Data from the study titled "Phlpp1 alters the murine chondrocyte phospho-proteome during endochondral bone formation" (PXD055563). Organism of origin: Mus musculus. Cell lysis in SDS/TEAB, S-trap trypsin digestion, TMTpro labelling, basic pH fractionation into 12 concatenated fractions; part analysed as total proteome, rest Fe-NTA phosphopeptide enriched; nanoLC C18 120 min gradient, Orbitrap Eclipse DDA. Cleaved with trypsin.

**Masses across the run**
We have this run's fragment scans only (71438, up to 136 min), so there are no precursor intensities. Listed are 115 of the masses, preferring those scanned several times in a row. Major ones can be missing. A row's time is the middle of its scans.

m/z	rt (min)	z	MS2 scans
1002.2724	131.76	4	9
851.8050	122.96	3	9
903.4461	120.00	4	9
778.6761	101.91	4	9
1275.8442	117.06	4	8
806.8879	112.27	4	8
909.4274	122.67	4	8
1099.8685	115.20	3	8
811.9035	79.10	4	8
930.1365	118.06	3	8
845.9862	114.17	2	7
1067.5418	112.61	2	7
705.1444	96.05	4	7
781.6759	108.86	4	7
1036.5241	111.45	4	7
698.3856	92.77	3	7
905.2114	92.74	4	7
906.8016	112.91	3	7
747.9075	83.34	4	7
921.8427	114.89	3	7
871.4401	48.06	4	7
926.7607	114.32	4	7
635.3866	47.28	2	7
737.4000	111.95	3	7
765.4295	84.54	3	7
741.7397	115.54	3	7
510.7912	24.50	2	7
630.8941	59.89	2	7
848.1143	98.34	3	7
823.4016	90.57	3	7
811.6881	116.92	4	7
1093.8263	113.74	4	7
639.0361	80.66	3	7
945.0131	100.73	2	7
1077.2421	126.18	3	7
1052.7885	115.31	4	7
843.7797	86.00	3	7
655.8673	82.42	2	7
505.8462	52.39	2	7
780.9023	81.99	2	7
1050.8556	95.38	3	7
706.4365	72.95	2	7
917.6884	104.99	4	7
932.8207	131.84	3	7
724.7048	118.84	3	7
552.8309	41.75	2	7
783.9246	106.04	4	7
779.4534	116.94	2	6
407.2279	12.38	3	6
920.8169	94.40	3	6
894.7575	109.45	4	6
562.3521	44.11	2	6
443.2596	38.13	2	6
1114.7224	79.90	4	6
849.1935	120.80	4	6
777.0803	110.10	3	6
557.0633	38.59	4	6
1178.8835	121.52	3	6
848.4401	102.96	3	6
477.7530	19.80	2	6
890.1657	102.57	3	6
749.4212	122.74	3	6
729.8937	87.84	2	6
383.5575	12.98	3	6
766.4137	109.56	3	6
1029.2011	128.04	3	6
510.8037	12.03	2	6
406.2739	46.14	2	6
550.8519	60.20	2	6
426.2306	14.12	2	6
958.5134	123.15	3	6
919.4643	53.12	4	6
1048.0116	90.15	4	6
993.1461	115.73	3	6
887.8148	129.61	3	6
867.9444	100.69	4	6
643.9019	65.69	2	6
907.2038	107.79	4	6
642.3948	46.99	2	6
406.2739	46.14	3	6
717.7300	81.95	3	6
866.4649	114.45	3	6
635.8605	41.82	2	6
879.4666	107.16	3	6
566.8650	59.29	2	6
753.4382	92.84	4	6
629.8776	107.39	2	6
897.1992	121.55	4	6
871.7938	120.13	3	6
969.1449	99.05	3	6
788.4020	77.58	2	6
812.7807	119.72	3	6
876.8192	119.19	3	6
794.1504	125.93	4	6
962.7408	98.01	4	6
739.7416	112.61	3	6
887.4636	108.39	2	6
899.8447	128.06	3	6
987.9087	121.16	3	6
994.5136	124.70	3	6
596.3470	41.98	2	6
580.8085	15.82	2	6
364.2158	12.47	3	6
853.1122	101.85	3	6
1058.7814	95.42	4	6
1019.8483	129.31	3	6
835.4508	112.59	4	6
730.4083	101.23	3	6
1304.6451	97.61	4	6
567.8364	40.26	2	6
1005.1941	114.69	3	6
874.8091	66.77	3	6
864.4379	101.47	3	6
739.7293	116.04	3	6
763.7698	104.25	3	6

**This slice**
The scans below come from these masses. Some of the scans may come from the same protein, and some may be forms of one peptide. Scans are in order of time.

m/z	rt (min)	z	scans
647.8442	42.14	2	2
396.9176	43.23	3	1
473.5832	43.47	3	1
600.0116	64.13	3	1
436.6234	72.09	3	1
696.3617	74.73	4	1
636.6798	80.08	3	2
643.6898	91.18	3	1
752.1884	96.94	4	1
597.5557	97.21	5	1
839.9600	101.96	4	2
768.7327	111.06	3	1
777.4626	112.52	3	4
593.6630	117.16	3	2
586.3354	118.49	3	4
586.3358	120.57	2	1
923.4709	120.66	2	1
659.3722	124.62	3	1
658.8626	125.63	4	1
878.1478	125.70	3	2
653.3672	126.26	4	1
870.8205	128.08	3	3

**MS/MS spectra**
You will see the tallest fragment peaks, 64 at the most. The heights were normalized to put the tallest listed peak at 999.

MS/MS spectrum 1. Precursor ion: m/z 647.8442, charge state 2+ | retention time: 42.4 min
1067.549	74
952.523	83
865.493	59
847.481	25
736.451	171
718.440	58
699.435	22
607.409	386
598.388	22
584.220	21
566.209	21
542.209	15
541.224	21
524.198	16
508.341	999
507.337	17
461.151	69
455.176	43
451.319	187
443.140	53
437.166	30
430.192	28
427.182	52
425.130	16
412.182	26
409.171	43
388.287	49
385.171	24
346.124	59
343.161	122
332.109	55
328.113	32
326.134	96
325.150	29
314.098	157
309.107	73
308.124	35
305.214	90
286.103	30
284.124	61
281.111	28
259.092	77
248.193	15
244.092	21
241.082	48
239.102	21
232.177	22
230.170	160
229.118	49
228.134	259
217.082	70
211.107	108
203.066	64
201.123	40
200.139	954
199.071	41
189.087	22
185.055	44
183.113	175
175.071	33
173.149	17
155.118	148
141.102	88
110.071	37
What each peak is: y1 +K(+304.21) 451.319, y2 +G 508.341, y3 +V 607.409, y4 +E 736.451, y5 +E 865.493, y6 +S 952.523, y7 +D 1067.549, b2 +NI 228.134, b3 +D 343.161, b4 +S 430.192, y4-H2O 718.440, y5-H2O 847.481, b2-NH3 211.107, b3-H2O 325.150, b3-NH3 326.134, b4-H2O 412.182, b5-H2O 541.224, b5-NH3 542.209, a2 200.139, int(DS-CO) 175.071, int(DS-H2O) 185.055, int(SE-CO) 189.087, int(SE-H2O) 199.071, int(ID-CO) 201.123, int(DS) 203.066, int(SE) 217.082, int(ID) 229.118, int(EE-H2O) 241.082, int(EE) 259.092, int(DSE-H2O) 314.098, int(SEE-H2O) 328.113, int(DSE) 332.109, int(SEE) 346.124, int(DSEE) 461.151, tag ion 305.214
Best match: NIDSEEVGK(+304.21)
Confidence in the match: near certain, 99%

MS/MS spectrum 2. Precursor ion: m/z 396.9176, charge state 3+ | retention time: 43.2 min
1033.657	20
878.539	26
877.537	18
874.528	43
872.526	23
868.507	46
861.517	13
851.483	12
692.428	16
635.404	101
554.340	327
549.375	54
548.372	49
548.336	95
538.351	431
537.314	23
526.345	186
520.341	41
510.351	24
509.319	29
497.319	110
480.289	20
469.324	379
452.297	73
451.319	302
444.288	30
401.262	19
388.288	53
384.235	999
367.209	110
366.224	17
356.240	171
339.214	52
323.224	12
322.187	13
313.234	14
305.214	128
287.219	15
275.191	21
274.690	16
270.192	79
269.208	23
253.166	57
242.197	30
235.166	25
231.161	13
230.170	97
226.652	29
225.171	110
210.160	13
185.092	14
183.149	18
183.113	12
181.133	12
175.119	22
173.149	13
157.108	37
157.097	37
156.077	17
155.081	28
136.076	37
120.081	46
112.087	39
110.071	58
What each peak is: y1 +K(+304.21) 451.319, y2 +S 538.351, y3 +P 635.404, y4 +G 692.428, b2 +RL 270.192, b3 +N 384.235, b4 +I 497.319, b5 +G 554.340, y2-H2O 520.341, b2-NH3 253.166, b3-H2O 366.224, b3-NH3 367.209, b4-NH3 480.289, b5-NH3 537.314, a2 242.197, a3 356.240, a4 469.324, a5 526.345, int(GP) 155.081, int(PS-CO) 157.097, int(PS) 185.092, imm R-NH3 112.087, tag ion 305.214
Best match: RLNIGPSK(+304.21)
Confidence in the match: near certain, 99%

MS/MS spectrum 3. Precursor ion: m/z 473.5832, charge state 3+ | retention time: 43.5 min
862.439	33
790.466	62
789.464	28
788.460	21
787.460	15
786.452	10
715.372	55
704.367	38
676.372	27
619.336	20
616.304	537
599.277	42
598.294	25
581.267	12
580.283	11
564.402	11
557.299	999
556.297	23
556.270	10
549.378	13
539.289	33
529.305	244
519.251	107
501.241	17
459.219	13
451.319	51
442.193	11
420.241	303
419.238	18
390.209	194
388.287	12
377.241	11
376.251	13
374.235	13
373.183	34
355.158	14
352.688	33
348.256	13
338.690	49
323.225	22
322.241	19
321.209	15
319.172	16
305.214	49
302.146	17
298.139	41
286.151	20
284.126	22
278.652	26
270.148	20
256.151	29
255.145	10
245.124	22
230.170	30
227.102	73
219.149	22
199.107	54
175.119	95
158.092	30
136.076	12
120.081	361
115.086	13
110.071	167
What each peak is: y1 +R 175.119, y3 +GS 319.172, y4 +A 390.209, y5 +E 519.251, y6 +P 616.304, y7 +V 715.372, y8 +F 862.439, b1 +(+304.21)-N(+0.98) 420.241, b2 +H 557.299, b3 +F 704.367, b3++ 352.688, y1-NH3 158.092, y2-NH3 245.124, y3-NH3 302.146, y4-NH3 373.183, y5-H2O 501.241, y6-H2O 598.294, y6-NH3 599.277, b2-H2O 539.289, b2-H2O++ 270.148, a2 529.305, a3 676.372, int(PE-CO) 199.107, int(PE) 227.102, int(PEA) 298.139, int(PEAG) 355.158, int(PEAGS) 442.193, imm H 110.071, imm F 120.081, tag ion 305.214
Best match: (+304.21)-N(+0.98)HFVPEAGSR
Confidence in the match: near certain, 99%

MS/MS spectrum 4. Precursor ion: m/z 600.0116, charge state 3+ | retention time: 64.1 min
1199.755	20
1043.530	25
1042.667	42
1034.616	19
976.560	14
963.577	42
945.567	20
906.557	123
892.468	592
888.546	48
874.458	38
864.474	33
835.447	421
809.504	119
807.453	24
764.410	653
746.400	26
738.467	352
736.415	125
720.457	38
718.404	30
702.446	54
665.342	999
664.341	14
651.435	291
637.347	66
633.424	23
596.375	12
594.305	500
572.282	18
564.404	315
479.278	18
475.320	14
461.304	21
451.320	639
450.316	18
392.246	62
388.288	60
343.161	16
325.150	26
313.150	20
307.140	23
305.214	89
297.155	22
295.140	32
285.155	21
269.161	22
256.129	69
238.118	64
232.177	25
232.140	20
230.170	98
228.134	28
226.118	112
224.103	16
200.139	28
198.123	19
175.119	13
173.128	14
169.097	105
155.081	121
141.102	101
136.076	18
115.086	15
What each peak is: y1 +K(+304.21) 451.320, y2 +L 564.404, y3 +S 651.435, y4 +S 738.467, y5 +A 809.504, y6 +P 906.557, y7 +G 963.577, y8 +A 1034.616, b1 +(+304.21)-S 392.246, b2 +S 479.278, b3 +D 594.305, b4 +A 665.342, b5 +V 764.410, b6 +A 835.447, b7 +G 892.468, y3-H2O 633.424, y4-H2O 720.457, y6-H2O 888.546, y7-H2O 945.567, b5-H2O 746.400, b7-H2O 874.458, a4 637.347, a5 736.415, a6 807.453, a7 864.474, int(PA-CO) 141.102, int(GP) 155.081, int(PA) 169.097, int(AGP) 226.118, int(VAG) 228.134, int(PAS-H2O) 238.118, int(PAS) 256.129, int(AGPA) 297.155, int(GPAS) 313.150, int(PASS) 343.161, tag ion 305.214
Best match: (+304.21)-SSDAVAGPASSLK(+304.21)
Confidence in the match: near certain, 99%

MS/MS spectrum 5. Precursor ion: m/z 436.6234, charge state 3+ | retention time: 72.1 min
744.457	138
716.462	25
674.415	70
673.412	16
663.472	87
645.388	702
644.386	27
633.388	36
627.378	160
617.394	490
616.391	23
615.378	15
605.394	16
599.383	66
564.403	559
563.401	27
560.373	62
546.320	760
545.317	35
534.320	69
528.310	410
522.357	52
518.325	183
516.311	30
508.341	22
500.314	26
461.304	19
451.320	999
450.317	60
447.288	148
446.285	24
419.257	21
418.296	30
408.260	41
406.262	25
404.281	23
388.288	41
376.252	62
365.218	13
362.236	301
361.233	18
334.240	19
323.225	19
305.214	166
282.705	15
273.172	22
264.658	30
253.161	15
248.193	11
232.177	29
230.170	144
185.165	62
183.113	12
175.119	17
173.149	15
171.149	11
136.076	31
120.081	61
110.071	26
What each peak is: y1 +K(+304.21) 451.320, y2 +L 564.403, y2++ 282.705, y3 +V 663.472, b1 +(+304.21)-G 362.236, b3 +PS 546.320, b4 +V 645.388, b5 +V 744.457, b3-H2O 528.310, b4-H2O 627.378, a1 334.240, a3 518.325, a4 617.394, a5 716.462, tag ion 305.214
Best match: (+304.21)-GPSVVLK(+304.21)
Confidence in the match: very likely, 95%

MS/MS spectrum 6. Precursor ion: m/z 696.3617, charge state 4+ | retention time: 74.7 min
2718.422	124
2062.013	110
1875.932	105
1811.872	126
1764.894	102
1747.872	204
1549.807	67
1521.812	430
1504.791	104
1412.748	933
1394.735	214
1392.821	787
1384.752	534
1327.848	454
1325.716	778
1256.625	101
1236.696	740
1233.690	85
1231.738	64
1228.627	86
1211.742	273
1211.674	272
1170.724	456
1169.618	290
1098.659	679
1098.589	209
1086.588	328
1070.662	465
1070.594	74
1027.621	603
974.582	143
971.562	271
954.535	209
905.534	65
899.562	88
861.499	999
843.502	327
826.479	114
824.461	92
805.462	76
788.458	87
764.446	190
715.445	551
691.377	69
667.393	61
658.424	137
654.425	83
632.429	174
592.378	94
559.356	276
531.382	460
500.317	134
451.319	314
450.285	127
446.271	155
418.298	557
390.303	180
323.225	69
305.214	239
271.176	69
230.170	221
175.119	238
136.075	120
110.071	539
What each peak is: y1 +R 175.119, y4 +SAI 446.271, y5 +I 559.356, y6 +V 658.424, y7 +G 715.445, y8 +Q 843.502, y9 +Q 971.562, y10 +D 1086.588, b4 788.458, b6 +FY 1098.589, b7 +L 1211.674, b8 +N 1325.716, b9 +S 1412.748, b10 +H 1549.807, b12 +M(+15.99)D 1811.872, y2-NH3 271.176, y8-NH3 826.479, y9-NH3 954.535, y11-CH4SO 1169.618, b9-H2O 1394.735, b12-CH4SO 1747.872, b13-CH4SO 1875.932, a6 1070.594, a9 1384.752, a10 1521.812, imm H 110.071, imm Y 136.075, tag ion 305.214
Best match: (+304.21)-TRPEFYLNSHM(+15.99)DQQGVISAIR
Confidence in the match: near certain, 99%

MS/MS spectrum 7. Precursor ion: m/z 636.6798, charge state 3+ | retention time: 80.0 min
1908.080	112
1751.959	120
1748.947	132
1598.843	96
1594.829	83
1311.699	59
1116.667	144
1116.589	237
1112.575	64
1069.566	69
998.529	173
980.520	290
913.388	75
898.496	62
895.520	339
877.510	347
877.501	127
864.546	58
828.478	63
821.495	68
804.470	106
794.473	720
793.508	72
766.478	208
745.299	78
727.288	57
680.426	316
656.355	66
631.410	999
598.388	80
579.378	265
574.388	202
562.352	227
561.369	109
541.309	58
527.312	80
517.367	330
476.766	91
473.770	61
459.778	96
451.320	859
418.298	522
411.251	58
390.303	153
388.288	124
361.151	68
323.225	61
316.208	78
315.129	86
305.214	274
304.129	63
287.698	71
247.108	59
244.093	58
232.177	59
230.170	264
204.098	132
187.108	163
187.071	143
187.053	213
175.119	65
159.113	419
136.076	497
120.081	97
What each peak is: y1 +K(+304.21) 451.320, y2 +Q 579.378, y3 +T 680.426, y4 +L 793.508, y5 +A 864.546, b2 +SV 187.108, b7 745.299, y2-H2O 561.369, y2-NH3 562.352, b7-H2O 727.288, b9-H2O 913.388, a2 159.113, int(DAQ) 315.129, tag ion 305.214
Best match: SVEDAQDVSLALTQK(+304.21)
Confidence in the match: near certain, 99%

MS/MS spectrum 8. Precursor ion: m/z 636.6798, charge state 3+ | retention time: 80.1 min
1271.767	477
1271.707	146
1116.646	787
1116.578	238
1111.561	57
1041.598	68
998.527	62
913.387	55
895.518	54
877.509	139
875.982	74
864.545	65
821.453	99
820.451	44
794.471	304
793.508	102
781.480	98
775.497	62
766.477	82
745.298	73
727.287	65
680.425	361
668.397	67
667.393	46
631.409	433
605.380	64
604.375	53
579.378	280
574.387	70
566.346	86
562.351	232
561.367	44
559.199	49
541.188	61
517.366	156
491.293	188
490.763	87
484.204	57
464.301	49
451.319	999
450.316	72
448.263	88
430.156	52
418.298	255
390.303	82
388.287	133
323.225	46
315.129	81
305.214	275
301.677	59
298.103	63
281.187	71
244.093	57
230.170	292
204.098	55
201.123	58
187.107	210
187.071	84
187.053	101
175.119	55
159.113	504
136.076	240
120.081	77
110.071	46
Same precursor as scan 7 and at about the same time. Recurring here: that scan's b2, b7, y1, y2, y3, y4 and y5.
What each peak is: y1 +K(+304.21) 451.319, y2 +Q 579.378, y3 +T 680.425, y4 +L 793.508, y5 +A 864.545, b2 +SV 187.107, b7 745.298, y2-H2O 561.367, y2-NH3 562.351, y4-H2O 775.497, b5-H2O 484.204, b7-H2O 727.287, b9-H2O 913.387, a2 159.113, int(DAQ) 315.129, int(DAQD) 430.156, tag ion 305.214
Best match: SVEDAQDVSLALTQK(+304.21)
Confidence in the match: near certain, 99%

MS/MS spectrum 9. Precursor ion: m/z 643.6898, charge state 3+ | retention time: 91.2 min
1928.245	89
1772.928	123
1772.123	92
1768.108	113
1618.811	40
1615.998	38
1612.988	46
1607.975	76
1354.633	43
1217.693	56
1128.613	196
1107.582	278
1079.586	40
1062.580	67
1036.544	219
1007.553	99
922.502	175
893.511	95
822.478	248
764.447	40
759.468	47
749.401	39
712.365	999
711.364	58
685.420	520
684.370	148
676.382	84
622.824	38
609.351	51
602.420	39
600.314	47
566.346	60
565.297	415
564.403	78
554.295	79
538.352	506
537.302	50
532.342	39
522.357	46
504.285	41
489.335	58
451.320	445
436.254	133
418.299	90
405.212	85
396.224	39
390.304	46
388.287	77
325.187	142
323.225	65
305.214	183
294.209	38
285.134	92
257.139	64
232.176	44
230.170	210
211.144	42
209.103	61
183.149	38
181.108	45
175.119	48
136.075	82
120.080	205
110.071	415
What each peak is: y1 +K(+304.21) 451.320, y2 +S 538.352, y3 +F 685.420, y4 +H 822.478, y5 +A 893.511, y6 +N 1007.553, y6++ 504.285, y8 +PL 1217.693, y8++ 609.351, b1 +(+304.21)-M 436.254, b2 +E 565.297, b3 +F 712.365, b5 +PL 922.502, b6 +N 1036.544, b7 +A 1107.582, b8++ +H 622.824, a2 537.302, a3 684.370, a7 1079.586, int(AH-CO) 181.108, int(PL-CO) 183.149, int(AH) 209.103, int(PL) 211.144, int(HF-CO) 257.139, int(HF) 285.134, int(PLN) 325.187, int(PLNA) 396.224, imm H 110.071, imm F 120.080, tag ion 305.214
Best match: (+304.21)-MEFPLNAHFSK(+304.21)
Confidence in the match: near certain, 99%

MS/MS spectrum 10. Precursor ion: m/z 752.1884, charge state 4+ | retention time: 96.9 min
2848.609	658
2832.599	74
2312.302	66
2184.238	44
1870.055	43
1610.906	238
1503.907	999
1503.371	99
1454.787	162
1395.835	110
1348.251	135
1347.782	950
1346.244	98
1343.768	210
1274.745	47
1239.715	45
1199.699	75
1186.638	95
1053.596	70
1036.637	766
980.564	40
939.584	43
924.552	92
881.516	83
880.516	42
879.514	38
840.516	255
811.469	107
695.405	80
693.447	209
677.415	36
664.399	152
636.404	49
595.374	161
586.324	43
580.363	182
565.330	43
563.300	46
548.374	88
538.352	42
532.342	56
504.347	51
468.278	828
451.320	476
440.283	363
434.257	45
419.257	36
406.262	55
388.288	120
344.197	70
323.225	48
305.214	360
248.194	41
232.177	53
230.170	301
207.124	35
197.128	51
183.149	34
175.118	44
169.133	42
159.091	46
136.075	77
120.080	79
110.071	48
What each peak is: none
Best match: none found

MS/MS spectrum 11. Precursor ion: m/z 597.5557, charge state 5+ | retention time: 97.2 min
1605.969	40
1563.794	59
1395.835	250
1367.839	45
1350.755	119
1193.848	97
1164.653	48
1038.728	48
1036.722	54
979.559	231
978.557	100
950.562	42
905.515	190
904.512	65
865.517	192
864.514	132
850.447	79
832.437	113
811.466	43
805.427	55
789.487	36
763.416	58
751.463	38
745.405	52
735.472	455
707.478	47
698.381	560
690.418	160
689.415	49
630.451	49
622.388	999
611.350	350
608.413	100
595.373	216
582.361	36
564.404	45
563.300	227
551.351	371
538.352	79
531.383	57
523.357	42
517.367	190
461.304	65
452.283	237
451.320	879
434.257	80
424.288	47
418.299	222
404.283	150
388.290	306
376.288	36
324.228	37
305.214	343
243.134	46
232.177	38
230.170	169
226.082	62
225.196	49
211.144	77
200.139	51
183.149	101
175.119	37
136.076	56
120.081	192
What each peak is: y1 +K(+304.21) 451.320, y2 +S 538.352, y3 +G 595.373, y5 +GV 751.463, y10 1164.653, b1 +(+304.21)-E 434.257, b2 +E 563.300, b4 +LS 763.416, b5 +S 850.447, b7 +LK(+304.21) 1395.835, b9 +PI 1605.969, b4-H2O 745.405, b5-H2O 832.437, b7-H2O++ 689.415, b12-NH3++ 950.562, a7 1367.839, int(PIL) 324.228, tag ion 305.214
Best match: (+304.21)-EELSSLK(+304.21)PILTPSTGAGVGSK(+304.21)
Confidence in the match: near certain, 99%

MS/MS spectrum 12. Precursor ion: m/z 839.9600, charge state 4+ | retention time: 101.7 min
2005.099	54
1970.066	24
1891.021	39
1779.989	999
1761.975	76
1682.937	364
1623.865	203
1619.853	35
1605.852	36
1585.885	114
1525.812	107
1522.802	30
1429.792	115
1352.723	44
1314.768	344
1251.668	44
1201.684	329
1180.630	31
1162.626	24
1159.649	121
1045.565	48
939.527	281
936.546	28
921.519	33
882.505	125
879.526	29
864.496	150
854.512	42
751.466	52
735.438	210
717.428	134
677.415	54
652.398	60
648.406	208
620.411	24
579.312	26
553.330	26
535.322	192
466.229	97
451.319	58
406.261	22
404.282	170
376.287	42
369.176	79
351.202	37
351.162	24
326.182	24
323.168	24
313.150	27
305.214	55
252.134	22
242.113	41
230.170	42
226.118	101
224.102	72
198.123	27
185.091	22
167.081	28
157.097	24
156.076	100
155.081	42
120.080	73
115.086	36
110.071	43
What each peak is: y1 +K(+304.21) 451.319, y3 +PE 677.415, y8 1201.684, y9 +L 1314.768, y10 +D 1429.792, y12 +GV 1585.885, y13 +P 1682.937, y14 +P 1779.989, y16 +PQ 2005.099, b1 +(+304.21)-V 404.282, b2 +M 535.322, b3 +L 648.406, b4 +S 735.438, b5 +F 882.505, b6 +G 939.527, b9 +PSG 1180.630, b10 +A 1251.668, b11 +T 1352.723, y14-H2O 1761.975, y15-NH3 1891.021, b4-H2O 717.428, b5-H2O 864.496, b6-H2O 921.519, b9-H2O 1162.626, a1 376.287, a3 620.411, a5 854.512, int(GP) 155.081, int(GV) 157.097, int(PS-H2O) 167.081, int(PS) 185.091, int(PQ-CO) 198.123, int(GPS-H2O) 224.102, int(PQ) 226.118, int(GPS) 242.113, int(PPG) 252.134, int(PSGA) 313.150, int(PQP) 323.168, int(PPGV) 351.202, int(PGVD) 369.176, int(PPGVD) 466.229, int(PPGVDL) 579.312, imm F 120.080, tag ion 305.214
Best match: (+304.21)-VMLSFGPSGATPQPPGVDLPSPSRPEK(+304.21)
Confidence in the match: near certain, 99%

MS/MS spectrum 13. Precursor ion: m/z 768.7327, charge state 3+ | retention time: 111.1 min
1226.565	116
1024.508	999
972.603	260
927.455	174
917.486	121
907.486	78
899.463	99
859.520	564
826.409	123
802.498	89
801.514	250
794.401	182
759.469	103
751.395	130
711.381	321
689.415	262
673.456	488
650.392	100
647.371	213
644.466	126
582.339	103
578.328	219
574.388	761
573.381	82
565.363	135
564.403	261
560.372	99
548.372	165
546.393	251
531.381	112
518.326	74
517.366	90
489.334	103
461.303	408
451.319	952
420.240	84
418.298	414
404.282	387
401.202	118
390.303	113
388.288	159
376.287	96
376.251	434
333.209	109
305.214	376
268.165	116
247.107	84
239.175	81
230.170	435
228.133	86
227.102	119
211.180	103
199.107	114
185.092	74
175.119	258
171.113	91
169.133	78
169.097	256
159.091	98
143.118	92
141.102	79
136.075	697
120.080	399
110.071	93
What each peak is: y1 +R 175.119, y4 +FFL 582.339, y5 +E 711.381, y6 +D 826.409, y7 +T 927.455, y8 +P 1024.508, y10 +SD 1226.565, b1 +(+304.21)-V 404.282, b2 +G 461.303, b3 +L 574.388, b4 +V 673.456, b5 +Q 801.514, a1 376.287, a3 546.393, int(GL-CO) 143.118, int(GL) 171.113, int(PT) 199.107, int(VQ) 228.133, imm F 120.080, imm Y 136.075, tag ion 305.214
Best match: (+304.21)-VGLVQYNSDPTDEFFLR
Confidence in the match: near certain, 99%

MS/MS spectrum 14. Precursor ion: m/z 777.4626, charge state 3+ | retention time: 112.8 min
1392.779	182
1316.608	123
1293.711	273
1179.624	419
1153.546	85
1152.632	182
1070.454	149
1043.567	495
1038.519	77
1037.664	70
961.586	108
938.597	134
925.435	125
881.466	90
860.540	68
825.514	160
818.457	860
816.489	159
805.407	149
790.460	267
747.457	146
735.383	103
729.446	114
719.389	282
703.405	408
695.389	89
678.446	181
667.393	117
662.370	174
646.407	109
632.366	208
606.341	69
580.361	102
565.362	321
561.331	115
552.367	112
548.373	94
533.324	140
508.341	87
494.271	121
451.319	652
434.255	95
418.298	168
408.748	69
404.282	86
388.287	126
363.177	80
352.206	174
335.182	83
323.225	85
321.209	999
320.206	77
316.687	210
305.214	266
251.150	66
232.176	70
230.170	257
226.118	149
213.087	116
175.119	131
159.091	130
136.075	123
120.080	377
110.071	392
What each peak is: y1 +K(+304.21) 451.319, y2 +G 508.341, y3 +G 565.362, y4 +L 678.446, y5 +F 825.514, y6 +L 938.597, y7 +V 1037.664, b1 +(+304.21)-I 418.298, b3 +ED 662.370, b4 +G 719.389, b5 +V 818.457, b7 +PQ 1043.567, b9 +HL 1293.711, b10 +V 1392.779, a5 790.460, int(PQH) 363.177, imm H 110.071, imm F 120.080, tag ion 305.214
Best match: (+304.21)-IEDGVPQHLVLFLGGK(+304.21)
Confidence in the match: near certain, 98%

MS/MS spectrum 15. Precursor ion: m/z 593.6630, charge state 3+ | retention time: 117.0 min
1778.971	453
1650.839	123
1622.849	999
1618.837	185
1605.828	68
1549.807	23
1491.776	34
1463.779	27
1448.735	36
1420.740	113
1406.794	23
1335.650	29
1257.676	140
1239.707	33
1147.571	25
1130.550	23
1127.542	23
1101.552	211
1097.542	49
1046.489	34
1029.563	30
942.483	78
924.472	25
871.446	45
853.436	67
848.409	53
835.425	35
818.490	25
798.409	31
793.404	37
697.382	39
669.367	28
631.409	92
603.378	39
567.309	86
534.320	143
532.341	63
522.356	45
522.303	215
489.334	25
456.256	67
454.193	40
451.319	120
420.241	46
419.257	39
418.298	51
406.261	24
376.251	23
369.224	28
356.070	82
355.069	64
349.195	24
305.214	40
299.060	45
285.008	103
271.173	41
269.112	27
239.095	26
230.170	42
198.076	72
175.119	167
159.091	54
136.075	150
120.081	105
What each peak is: y1 +R 175.119, y4 +YAL 522.303, b1 +(+304.21)-A 376.251, b2 +L 489.334, b3 +N 603.378, b9 1257.676, b10 +Y 1420.740, b11 +A 1491.776, y2-NH3 271.173, y9-NH3 1046.489, a11 1463.779, p 1778.971, imm Y 136.075, tag ion 305.214
Best match: (+304.21)-ALNLGYALDYALR plus a sodium ion in place of a proton (+21.982 Da), site not determined
Confidence in the match: very likely, 90%

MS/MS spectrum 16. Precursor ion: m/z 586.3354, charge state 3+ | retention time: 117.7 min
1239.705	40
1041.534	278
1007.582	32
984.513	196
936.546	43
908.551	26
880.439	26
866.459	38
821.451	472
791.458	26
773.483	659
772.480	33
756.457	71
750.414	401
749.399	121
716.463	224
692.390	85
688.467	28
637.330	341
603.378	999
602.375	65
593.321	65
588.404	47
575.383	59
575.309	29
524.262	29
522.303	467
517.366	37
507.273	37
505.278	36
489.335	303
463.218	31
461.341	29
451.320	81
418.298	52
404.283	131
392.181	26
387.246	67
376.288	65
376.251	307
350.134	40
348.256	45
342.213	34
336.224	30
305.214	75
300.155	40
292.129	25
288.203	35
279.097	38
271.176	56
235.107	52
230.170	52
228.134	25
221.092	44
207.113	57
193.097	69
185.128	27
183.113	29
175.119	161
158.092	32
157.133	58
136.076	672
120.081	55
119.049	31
Against scan 15, this peptide measures about 21.98 Da lighter. The peaks in common include scan 15's b1, b2, b3, y1 and y4.
What each peak is: y1 +R 175.119, y2 +L 288.203, y4 +YA 522.303, y5 +D 637.330, y6 +L 750.414, y7 +A 821.451, y8 +Y 984.513, y9 +G 1041.534, b1 +(+304.21)-A 376.251, b2 +L 489.335, b3 +N 603.378, b4 +L 716.463, b5 +G 773.483, b6 +Y 936.546, b7 +A 1007.582, y1-NH3 158.092, y2-NH3 271.176, y3-NH3 342.213, y4-NH3 505.278, b5-NH3 756.457, a1 348.256, a2 461.341, a3 575.383, a4 688.467, a6 908.551, int(AL-CO) 157.133, int(AL) 185.128, int(GY-CO) 193.097, int(YA-CO) 207.113, int(GY) 221.092, int(LN) 228.134, int(YA) 235.107, int(DY) 279.097, int(GYA) 292.129, int(ALD) 300.155, int(DYA) 350.134, int(LDY) 392.181, int(YALD) 463.218, imm Y 136.076, tag ion 305.214
Best match: (+304.21)-ALNLGYALDYALR
Confidence in the match: near certain, 99%

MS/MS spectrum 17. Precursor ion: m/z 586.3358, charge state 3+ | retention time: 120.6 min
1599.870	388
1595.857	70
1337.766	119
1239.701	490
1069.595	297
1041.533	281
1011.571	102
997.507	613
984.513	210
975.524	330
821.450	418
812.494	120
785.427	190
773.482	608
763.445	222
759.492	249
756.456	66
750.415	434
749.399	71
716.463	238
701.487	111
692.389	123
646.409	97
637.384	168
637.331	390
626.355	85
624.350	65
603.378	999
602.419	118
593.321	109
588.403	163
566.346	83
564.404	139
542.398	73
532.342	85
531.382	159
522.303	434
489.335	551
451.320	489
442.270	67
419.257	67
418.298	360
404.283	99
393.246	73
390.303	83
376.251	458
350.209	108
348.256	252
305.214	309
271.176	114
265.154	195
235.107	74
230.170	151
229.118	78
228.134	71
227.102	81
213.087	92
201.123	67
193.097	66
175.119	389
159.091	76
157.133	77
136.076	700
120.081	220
The same precursor as scan 16, but 3 min later. Recurring here: scan 16's b5, y1, y4, y5, y6, y7, y8 and y9.
What each peak is: y1 +R 175.119, y4 +YAL 522.303, y5 +D 637.331, y6 +L 750.415, y7 +A 821.450, y8 +Y 984.513, y9 +G 1041.533, b1 +(+304.21)-A 376.251, b2 +L 489.335, b3 +N 603.378, b4 +L 716.463, b5 +G 773.482, y2-NH3 271.176, b5-NH3 756.456, a1 348.256, int(LD-CO) 201.123, int(LN) 228.134, int(LD) 229.118, int(YA) 235.107, imm Y 136.076, tag ion 305.214
Best match: (+304.21)-ALNLGYALDYALR
Confidence in the match: near certain, 99%

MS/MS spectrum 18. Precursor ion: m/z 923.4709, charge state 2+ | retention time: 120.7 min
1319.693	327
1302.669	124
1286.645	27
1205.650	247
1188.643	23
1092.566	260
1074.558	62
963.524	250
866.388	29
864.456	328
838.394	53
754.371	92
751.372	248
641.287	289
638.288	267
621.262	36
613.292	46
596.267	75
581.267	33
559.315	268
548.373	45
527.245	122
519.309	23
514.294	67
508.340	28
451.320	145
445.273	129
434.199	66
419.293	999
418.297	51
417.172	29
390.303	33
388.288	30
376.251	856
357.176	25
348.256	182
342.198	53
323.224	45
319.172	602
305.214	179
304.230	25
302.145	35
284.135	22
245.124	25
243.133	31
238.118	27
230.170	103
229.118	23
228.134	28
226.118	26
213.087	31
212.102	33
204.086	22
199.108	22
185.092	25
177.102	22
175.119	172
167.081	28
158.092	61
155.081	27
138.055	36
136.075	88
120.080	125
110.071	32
What each peak is: y1 +R 175.119, y3 +GS 319.172, y4 +D 434.199, y5 +F 581.267, y6 +G 638.288, y7 +L 751.372, y8 +I 864.456, y9 +V 963.524, y10 +E 1092.566, y11 +L 1205.650, y12 +N 1319.693, b1 +(+304.21)-A 376.251, b2 +C(+47.98) 527.245, b3 +N 641.287, b4 +L 754.371, y1-NH3 158.092, y2-NH3 245.124, y3-NH3 302.145, y4-NH3 417.172, y6-NH3 621.262, y10-H2O 1074.558, y12-NH3 1302.669, b5-NH3 866.388, a1 348.256, a3 613.292, int(NL) 228.134, int(EV) 229.118, int(LE) 243.133, int(NLE) 357.176, imm F 120.080, tag ion 305.214
Best match: (+304.21)-AC(+47.98)NLEVILGFDGSR
Confidence in the match: very likely, 90%

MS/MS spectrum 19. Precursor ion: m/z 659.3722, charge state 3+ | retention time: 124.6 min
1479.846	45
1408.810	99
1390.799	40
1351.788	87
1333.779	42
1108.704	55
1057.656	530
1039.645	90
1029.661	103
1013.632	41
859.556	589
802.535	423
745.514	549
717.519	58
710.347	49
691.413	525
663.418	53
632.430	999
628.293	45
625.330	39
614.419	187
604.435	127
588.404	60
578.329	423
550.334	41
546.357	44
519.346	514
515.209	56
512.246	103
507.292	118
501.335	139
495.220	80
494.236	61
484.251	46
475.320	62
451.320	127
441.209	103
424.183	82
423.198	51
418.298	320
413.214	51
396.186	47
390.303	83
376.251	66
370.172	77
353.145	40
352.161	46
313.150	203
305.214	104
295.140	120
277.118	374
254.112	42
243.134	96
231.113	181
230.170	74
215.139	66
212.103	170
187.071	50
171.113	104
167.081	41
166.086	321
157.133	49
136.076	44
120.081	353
What each peak is: y1 +F 166.086, b1 +(+304.21)-L 418.298, b2 +T 519.346, b3 +L 632.430, b4 +L 745.514, b5 +G 802.535, b6 +G 859.556, b8 +PT 1057.656, y2-H2O 277.118, b2-H2O 501.335, b3-H2O 614.419, b8-H2O 1039.645, b11-H2O 1351.788, b12-H2O 1408.810, b13-H2O 1479.846, a1 390.303, a3 604.435, a4 717.519, a8 1029.661, int(LG) 171.113, int(PN) 212.103, int(TL) 215.139, int(LE) 243.134, int(TPN-H2O) 295.140, int(TPN) 313.150, int(PNTG) 370.172, int(PNTGA) 441.209, int(PNTGAA) 512.246, imm F 120.081, tag ion 305.214
Best match: (+304.21)-LTLLGGPTPNTGAALEF
Confidence in the match: near certain, 99%

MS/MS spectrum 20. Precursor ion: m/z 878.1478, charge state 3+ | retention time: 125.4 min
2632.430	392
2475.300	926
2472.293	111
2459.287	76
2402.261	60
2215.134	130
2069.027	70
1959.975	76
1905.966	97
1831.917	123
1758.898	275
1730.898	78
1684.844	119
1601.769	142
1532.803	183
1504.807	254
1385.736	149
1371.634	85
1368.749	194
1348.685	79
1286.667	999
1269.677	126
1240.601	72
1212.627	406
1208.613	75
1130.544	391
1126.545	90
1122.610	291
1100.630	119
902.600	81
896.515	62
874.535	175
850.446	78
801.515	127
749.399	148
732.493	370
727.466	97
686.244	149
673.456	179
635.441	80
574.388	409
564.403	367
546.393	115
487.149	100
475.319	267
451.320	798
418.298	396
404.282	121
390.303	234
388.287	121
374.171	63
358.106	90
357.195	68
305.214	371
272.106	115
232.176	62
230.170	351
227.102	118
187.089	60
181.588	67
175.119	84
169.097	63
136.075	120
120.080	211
What each peak is: y1 +K(+304.21) 451.320, y2 +L 564.403, y3 +Y 727.466, y4 +F 874.535, y6 +PE 1100.630, y11 1684.844, y12 +F 1831.917, y13 +Q 1959.975, y16 +GVV 2215.134, b1 +(+304.21)-I 418.298, b2 +G 475.319, b3 +V 574.388, b4 +V 673.456, b5 +Q 801.515, b9 1286.667, b10 +V 1385.736, b11 +F 1532.803, b13 +PE 1758.898, b14 +F 1905.966, b15 +Y 2069.027, a1 390.303, a3 546.393, a11 1504.807, a13 1730.898, p 2632.430, int(PE) 227.102, int(FPE) 374.171, imm F 120.080, imm Y 136.075, tag ion 305.214
Best match: (+304.21)-IGVVQFSNDVFPEFYLK(+304.21) with a sodium ion in place of a proton (+21.982 Da); the site is not settled
Confidence in the match: very likely, 90%

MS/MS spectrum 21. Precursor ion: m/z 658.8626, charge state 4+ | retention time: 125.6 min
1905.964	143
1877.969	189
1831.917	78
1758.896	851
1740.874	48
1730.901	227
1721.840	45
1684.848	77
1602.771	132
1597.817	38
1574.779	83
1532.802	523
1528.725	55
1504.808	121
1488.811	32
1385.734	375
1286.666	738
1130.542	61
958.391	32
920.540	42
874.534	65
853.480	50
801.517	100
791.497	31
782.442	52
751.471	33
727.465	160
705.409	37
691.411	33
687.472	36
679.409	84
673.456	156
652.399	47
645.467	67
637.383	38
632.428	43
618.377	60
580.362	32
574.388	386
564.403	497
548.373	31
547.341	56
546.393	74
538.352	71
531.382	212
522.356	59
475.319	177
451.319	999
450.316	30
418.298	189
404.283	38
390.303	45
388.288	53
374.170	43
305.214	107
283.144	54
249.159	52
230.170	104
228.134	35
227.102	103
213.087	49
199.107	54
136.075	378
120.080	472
Same neutral mass as scan 20, at another charge and at about the same time. The peaks in common include scan 20's b13, b14, y1, y2, y3, y4, y11 and y12.
What each peak is: y1 +K(+304.21) 451.319, y2 +L 564.403, y3 +Y 727.465, y4 +F 874.534, y10 1597.817, y11 +S 1684.848, y12 +F 1831.917, b1 +(+304.21)-I 418.298, b2 +G 475.319, b3 +V 574.388, b4 +V 673.456, b5 +Q 801.517, b9 1286.666, b10 +V 1385.734, b11 +F 1532.802, b13 +PE 1758.896, b14 +F 1905.964, b13-H2O 1740.874, a1 390.303, a3 546.393, a11 1504.808, a13 1730.901, a14 1877.969, int(PE-CO) 199.107, int(PE) 227.102, int(VQ) 228.134, int(FPE) 374.170, imm F 120.080, imm Y 136.075, tag ion 305.214
Best match: (+304.21)-IGVVQFSNDVFPEFYLK(+304.21) plus a sodium ion in place of a proton (+21.982 Da), site not determined
Confidence in the match: very likely, 90%

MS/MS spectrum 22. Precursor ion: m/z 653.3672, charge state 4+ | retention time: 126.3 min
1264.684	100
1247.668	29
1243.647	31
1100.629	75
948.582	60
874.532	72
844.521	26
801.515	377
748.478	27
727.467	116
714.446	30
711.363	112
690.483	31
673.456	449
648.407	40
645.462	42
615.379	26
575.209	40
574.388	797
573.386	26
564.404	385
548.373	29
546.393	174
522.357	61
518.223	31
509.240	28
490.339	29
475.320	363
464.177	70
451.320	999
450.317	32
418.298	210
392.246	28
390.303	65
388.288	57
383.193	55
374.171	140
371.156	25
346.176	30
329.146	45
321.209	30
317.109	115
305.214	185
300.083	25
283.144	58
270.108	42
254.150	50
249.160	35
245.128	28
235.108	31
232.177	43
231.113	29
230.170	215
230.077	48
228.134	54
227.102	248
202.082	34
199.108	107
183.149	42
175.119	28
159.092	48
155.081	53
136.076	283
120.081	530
Against scan 21, this peptide measures about 21.98 Da lighter. Shared peaks include that scan's b2, b3, b4, b5, y1, y2, y3 and y4. Shifted by that mass: scan 21's b9 to 1264.684.
What each peak is: y1 +K(+304.21) 451.320, y2 +L 564.404, y3 +Y 727.467, y4 +F 874.532, y6 +PE 1100.629, b1 +(+304.21)-I 418.298, b2 +G 475.320, b3 +V 574.388, b4 +V 673.456, b5 +Q 801.515, b6 +F 948.582, b9 +SND 1264.684, b9-NH3 1247.668, a1 390.303, a3 546.393, a4 645.462, int(PE-CO) 199.108, int(SN) 202.082, int(PE) 227.102, int(VQ) 228.134, int(ND) 230.077, int(FS) 235.108, int(FP) 245.128, int(SND) 317.109, int(NDV) 329.146, int(FPE) 374.171, int(FSND) 464.177, imm F 120.081, imm Y 136.076, tag ion 305.214
Best match: (+304.21)-IGVVQFSNDVFPEFYLK(+304.21)
Confidence in the match: near certain, 99%

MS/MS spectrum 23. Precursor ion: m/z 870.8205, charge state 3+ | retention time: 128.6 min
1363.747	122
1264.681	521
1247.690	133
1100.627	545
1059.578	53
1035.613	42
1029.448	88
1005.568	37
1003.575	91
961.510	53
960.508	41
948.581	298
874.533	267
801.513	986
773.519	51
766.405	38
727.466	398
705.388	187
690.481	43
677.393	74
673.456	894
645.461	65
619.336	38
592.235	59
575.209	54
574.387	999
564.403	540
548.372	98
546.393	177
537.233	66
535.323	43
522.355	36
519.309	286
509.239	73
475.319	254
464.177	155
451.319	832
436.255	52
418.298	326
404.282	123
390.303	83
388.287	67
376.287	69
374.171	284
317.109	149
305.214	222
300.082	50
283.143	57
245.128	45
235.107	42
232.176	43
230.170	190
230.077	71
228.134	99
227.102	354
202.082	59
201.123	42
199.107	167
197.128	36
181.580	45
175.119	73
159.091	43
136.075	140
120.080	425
The same neutral mass as scan 22, in a different charge state, but 2 min later. Shared peaks include scan 22's b5, b6, b9, y1, y2, y3, y4 and y6.
What each peak is: y1 +K(+304.21) 451.319, y2 +L 564.403, y3 +Y 727.466, y4 +F 874.533, y5 +E 1003.575, y6 +P 1100.627, y7 +F 1247.690, b1 +(+304.21)-I 418.298, b2 +G 475.319, b3 +V 574.387, b4 +V 673.456, b5 +Q 801.513, b6 +F 948.581, b7 +S 1035.613, b9 +ND 1264.681, b10 +V 1363.747, a1 390.303, a3 546.393, a4 645.461, a5 773.519, int(PE-CO) 199.107, int(SN) 202.082, int(PE) 227.102, int(VQ) 228.134, int(ND) 230.077, int(FS) 235.107, int(FP) 245.128, int(SND) 317.109, int(FPE) 374.171, int(FSND) 464.177, int(PEFY) 537.233, imm F 120.080, imm Y 136.075, tag ion 305.214
Best match: (+304.21)-IGVVQFSNDVFPEFYLK(+304.21)
Confidence in the match: near certain, 99%

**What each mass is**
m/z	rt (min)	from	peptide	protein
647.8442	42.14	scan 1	NIDSEEVGK(+304.21)	Col6a3
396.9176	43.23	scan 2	RLNIGPSK(+304.21)	Col6a3
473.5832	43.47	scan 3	(+304.21)-N(+0.98)HFVPEAGSR	Col6a3
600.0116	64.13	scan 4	(+304.21)-SSDAVAGPASSLK(+304.21)	Col6a3
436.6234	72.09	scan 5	(+304.21)-GPSVVLK(+304.21)	Col6a3
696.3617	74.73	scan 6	(+304.21)-TRPEFYLNSHM(+15.99)DQQGVISAIR	Col6a3
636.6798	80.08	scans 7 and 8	SVEDAQDVSLALTQK(+304.21)	Col6a3
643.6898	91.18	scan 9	(+304.21)-MEFPLNAHFSK(+304.21)	Col6a3
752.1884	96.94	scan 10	not assigned	-
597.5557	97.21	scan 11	(+304.21)-EELSSLK(+304.21)PILTPSTGAGVGSK(+304.21)	Col6a3
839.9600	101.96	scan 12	(+304.21)-VMLSFGPSGATPQPPGVDLPSPSRPEK(+304.21)	Col6a3
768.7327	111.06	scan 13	(+304.21)-VGLVQYNSDPTDEFFLR	Col6a3
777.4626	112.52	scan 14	(+304.21)-IEDGVPQHLVLFLGGK(+304.21)	Col6a3
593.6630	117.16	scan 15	(+304.21)-ALNLGYALDYALR with a sodium ion in place of a proton (+21.982 Da) (unlocalised)	Col6a3
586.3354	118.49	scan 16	(+304.21)-ALNLGYALDYALR	Col6a3
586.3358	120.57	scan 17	(+304.21)-ALNLGYALDYALR	Col6a3
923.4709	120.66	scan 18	(+304.21)-AC(+47.98)NLEVILGFDGSR	Col6a3
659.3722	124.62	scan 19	(+304.21)-LTLLGGPTPNTGAALEF	Col6a3
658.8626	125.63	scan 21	(+304.21)-IGVVQFSNDVFPEFYLK(+304.21) with a sodium ion in place of a proton (+21.982 Da); the site is not settled	Col6a3
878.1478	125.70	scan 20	(+304.21)-IGVVQFSNDVFPEFYLK(+304.21) with a sodium ion in place of a proton (+21.982 Da); the site is not settled	Col6a3
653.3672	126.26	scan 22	(+304.21)-IGVVQFSNDVFPEFYLK(+304.21)	Col6a3
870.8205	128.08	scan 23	(+304.21)-IGVVQFSNDVFPEFYLK(+304.21)	Col6a3

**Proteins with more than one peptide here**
- Scans 1, 2, 3, 4, 5, 6, 7, 8, 9, 11, 12, 13, 14, 15, 16, 17, 18, 19, 20, 21, 22 and 23: 16 peptides of Collagen alpha-3(VI) chain (Col6a3, E9PWQ3). These scans cover residues 912-924, 951-963, 1073-1093, 1095-1111, 1147-1153, 1208-1228, 1279-1289, 1462-1469, 1472-1488, 1533-1548, 1606-1632, 1675-1691, 1726-1735, 1752-1766, 1777-1785 and 1831-1844 of its 3284 residues.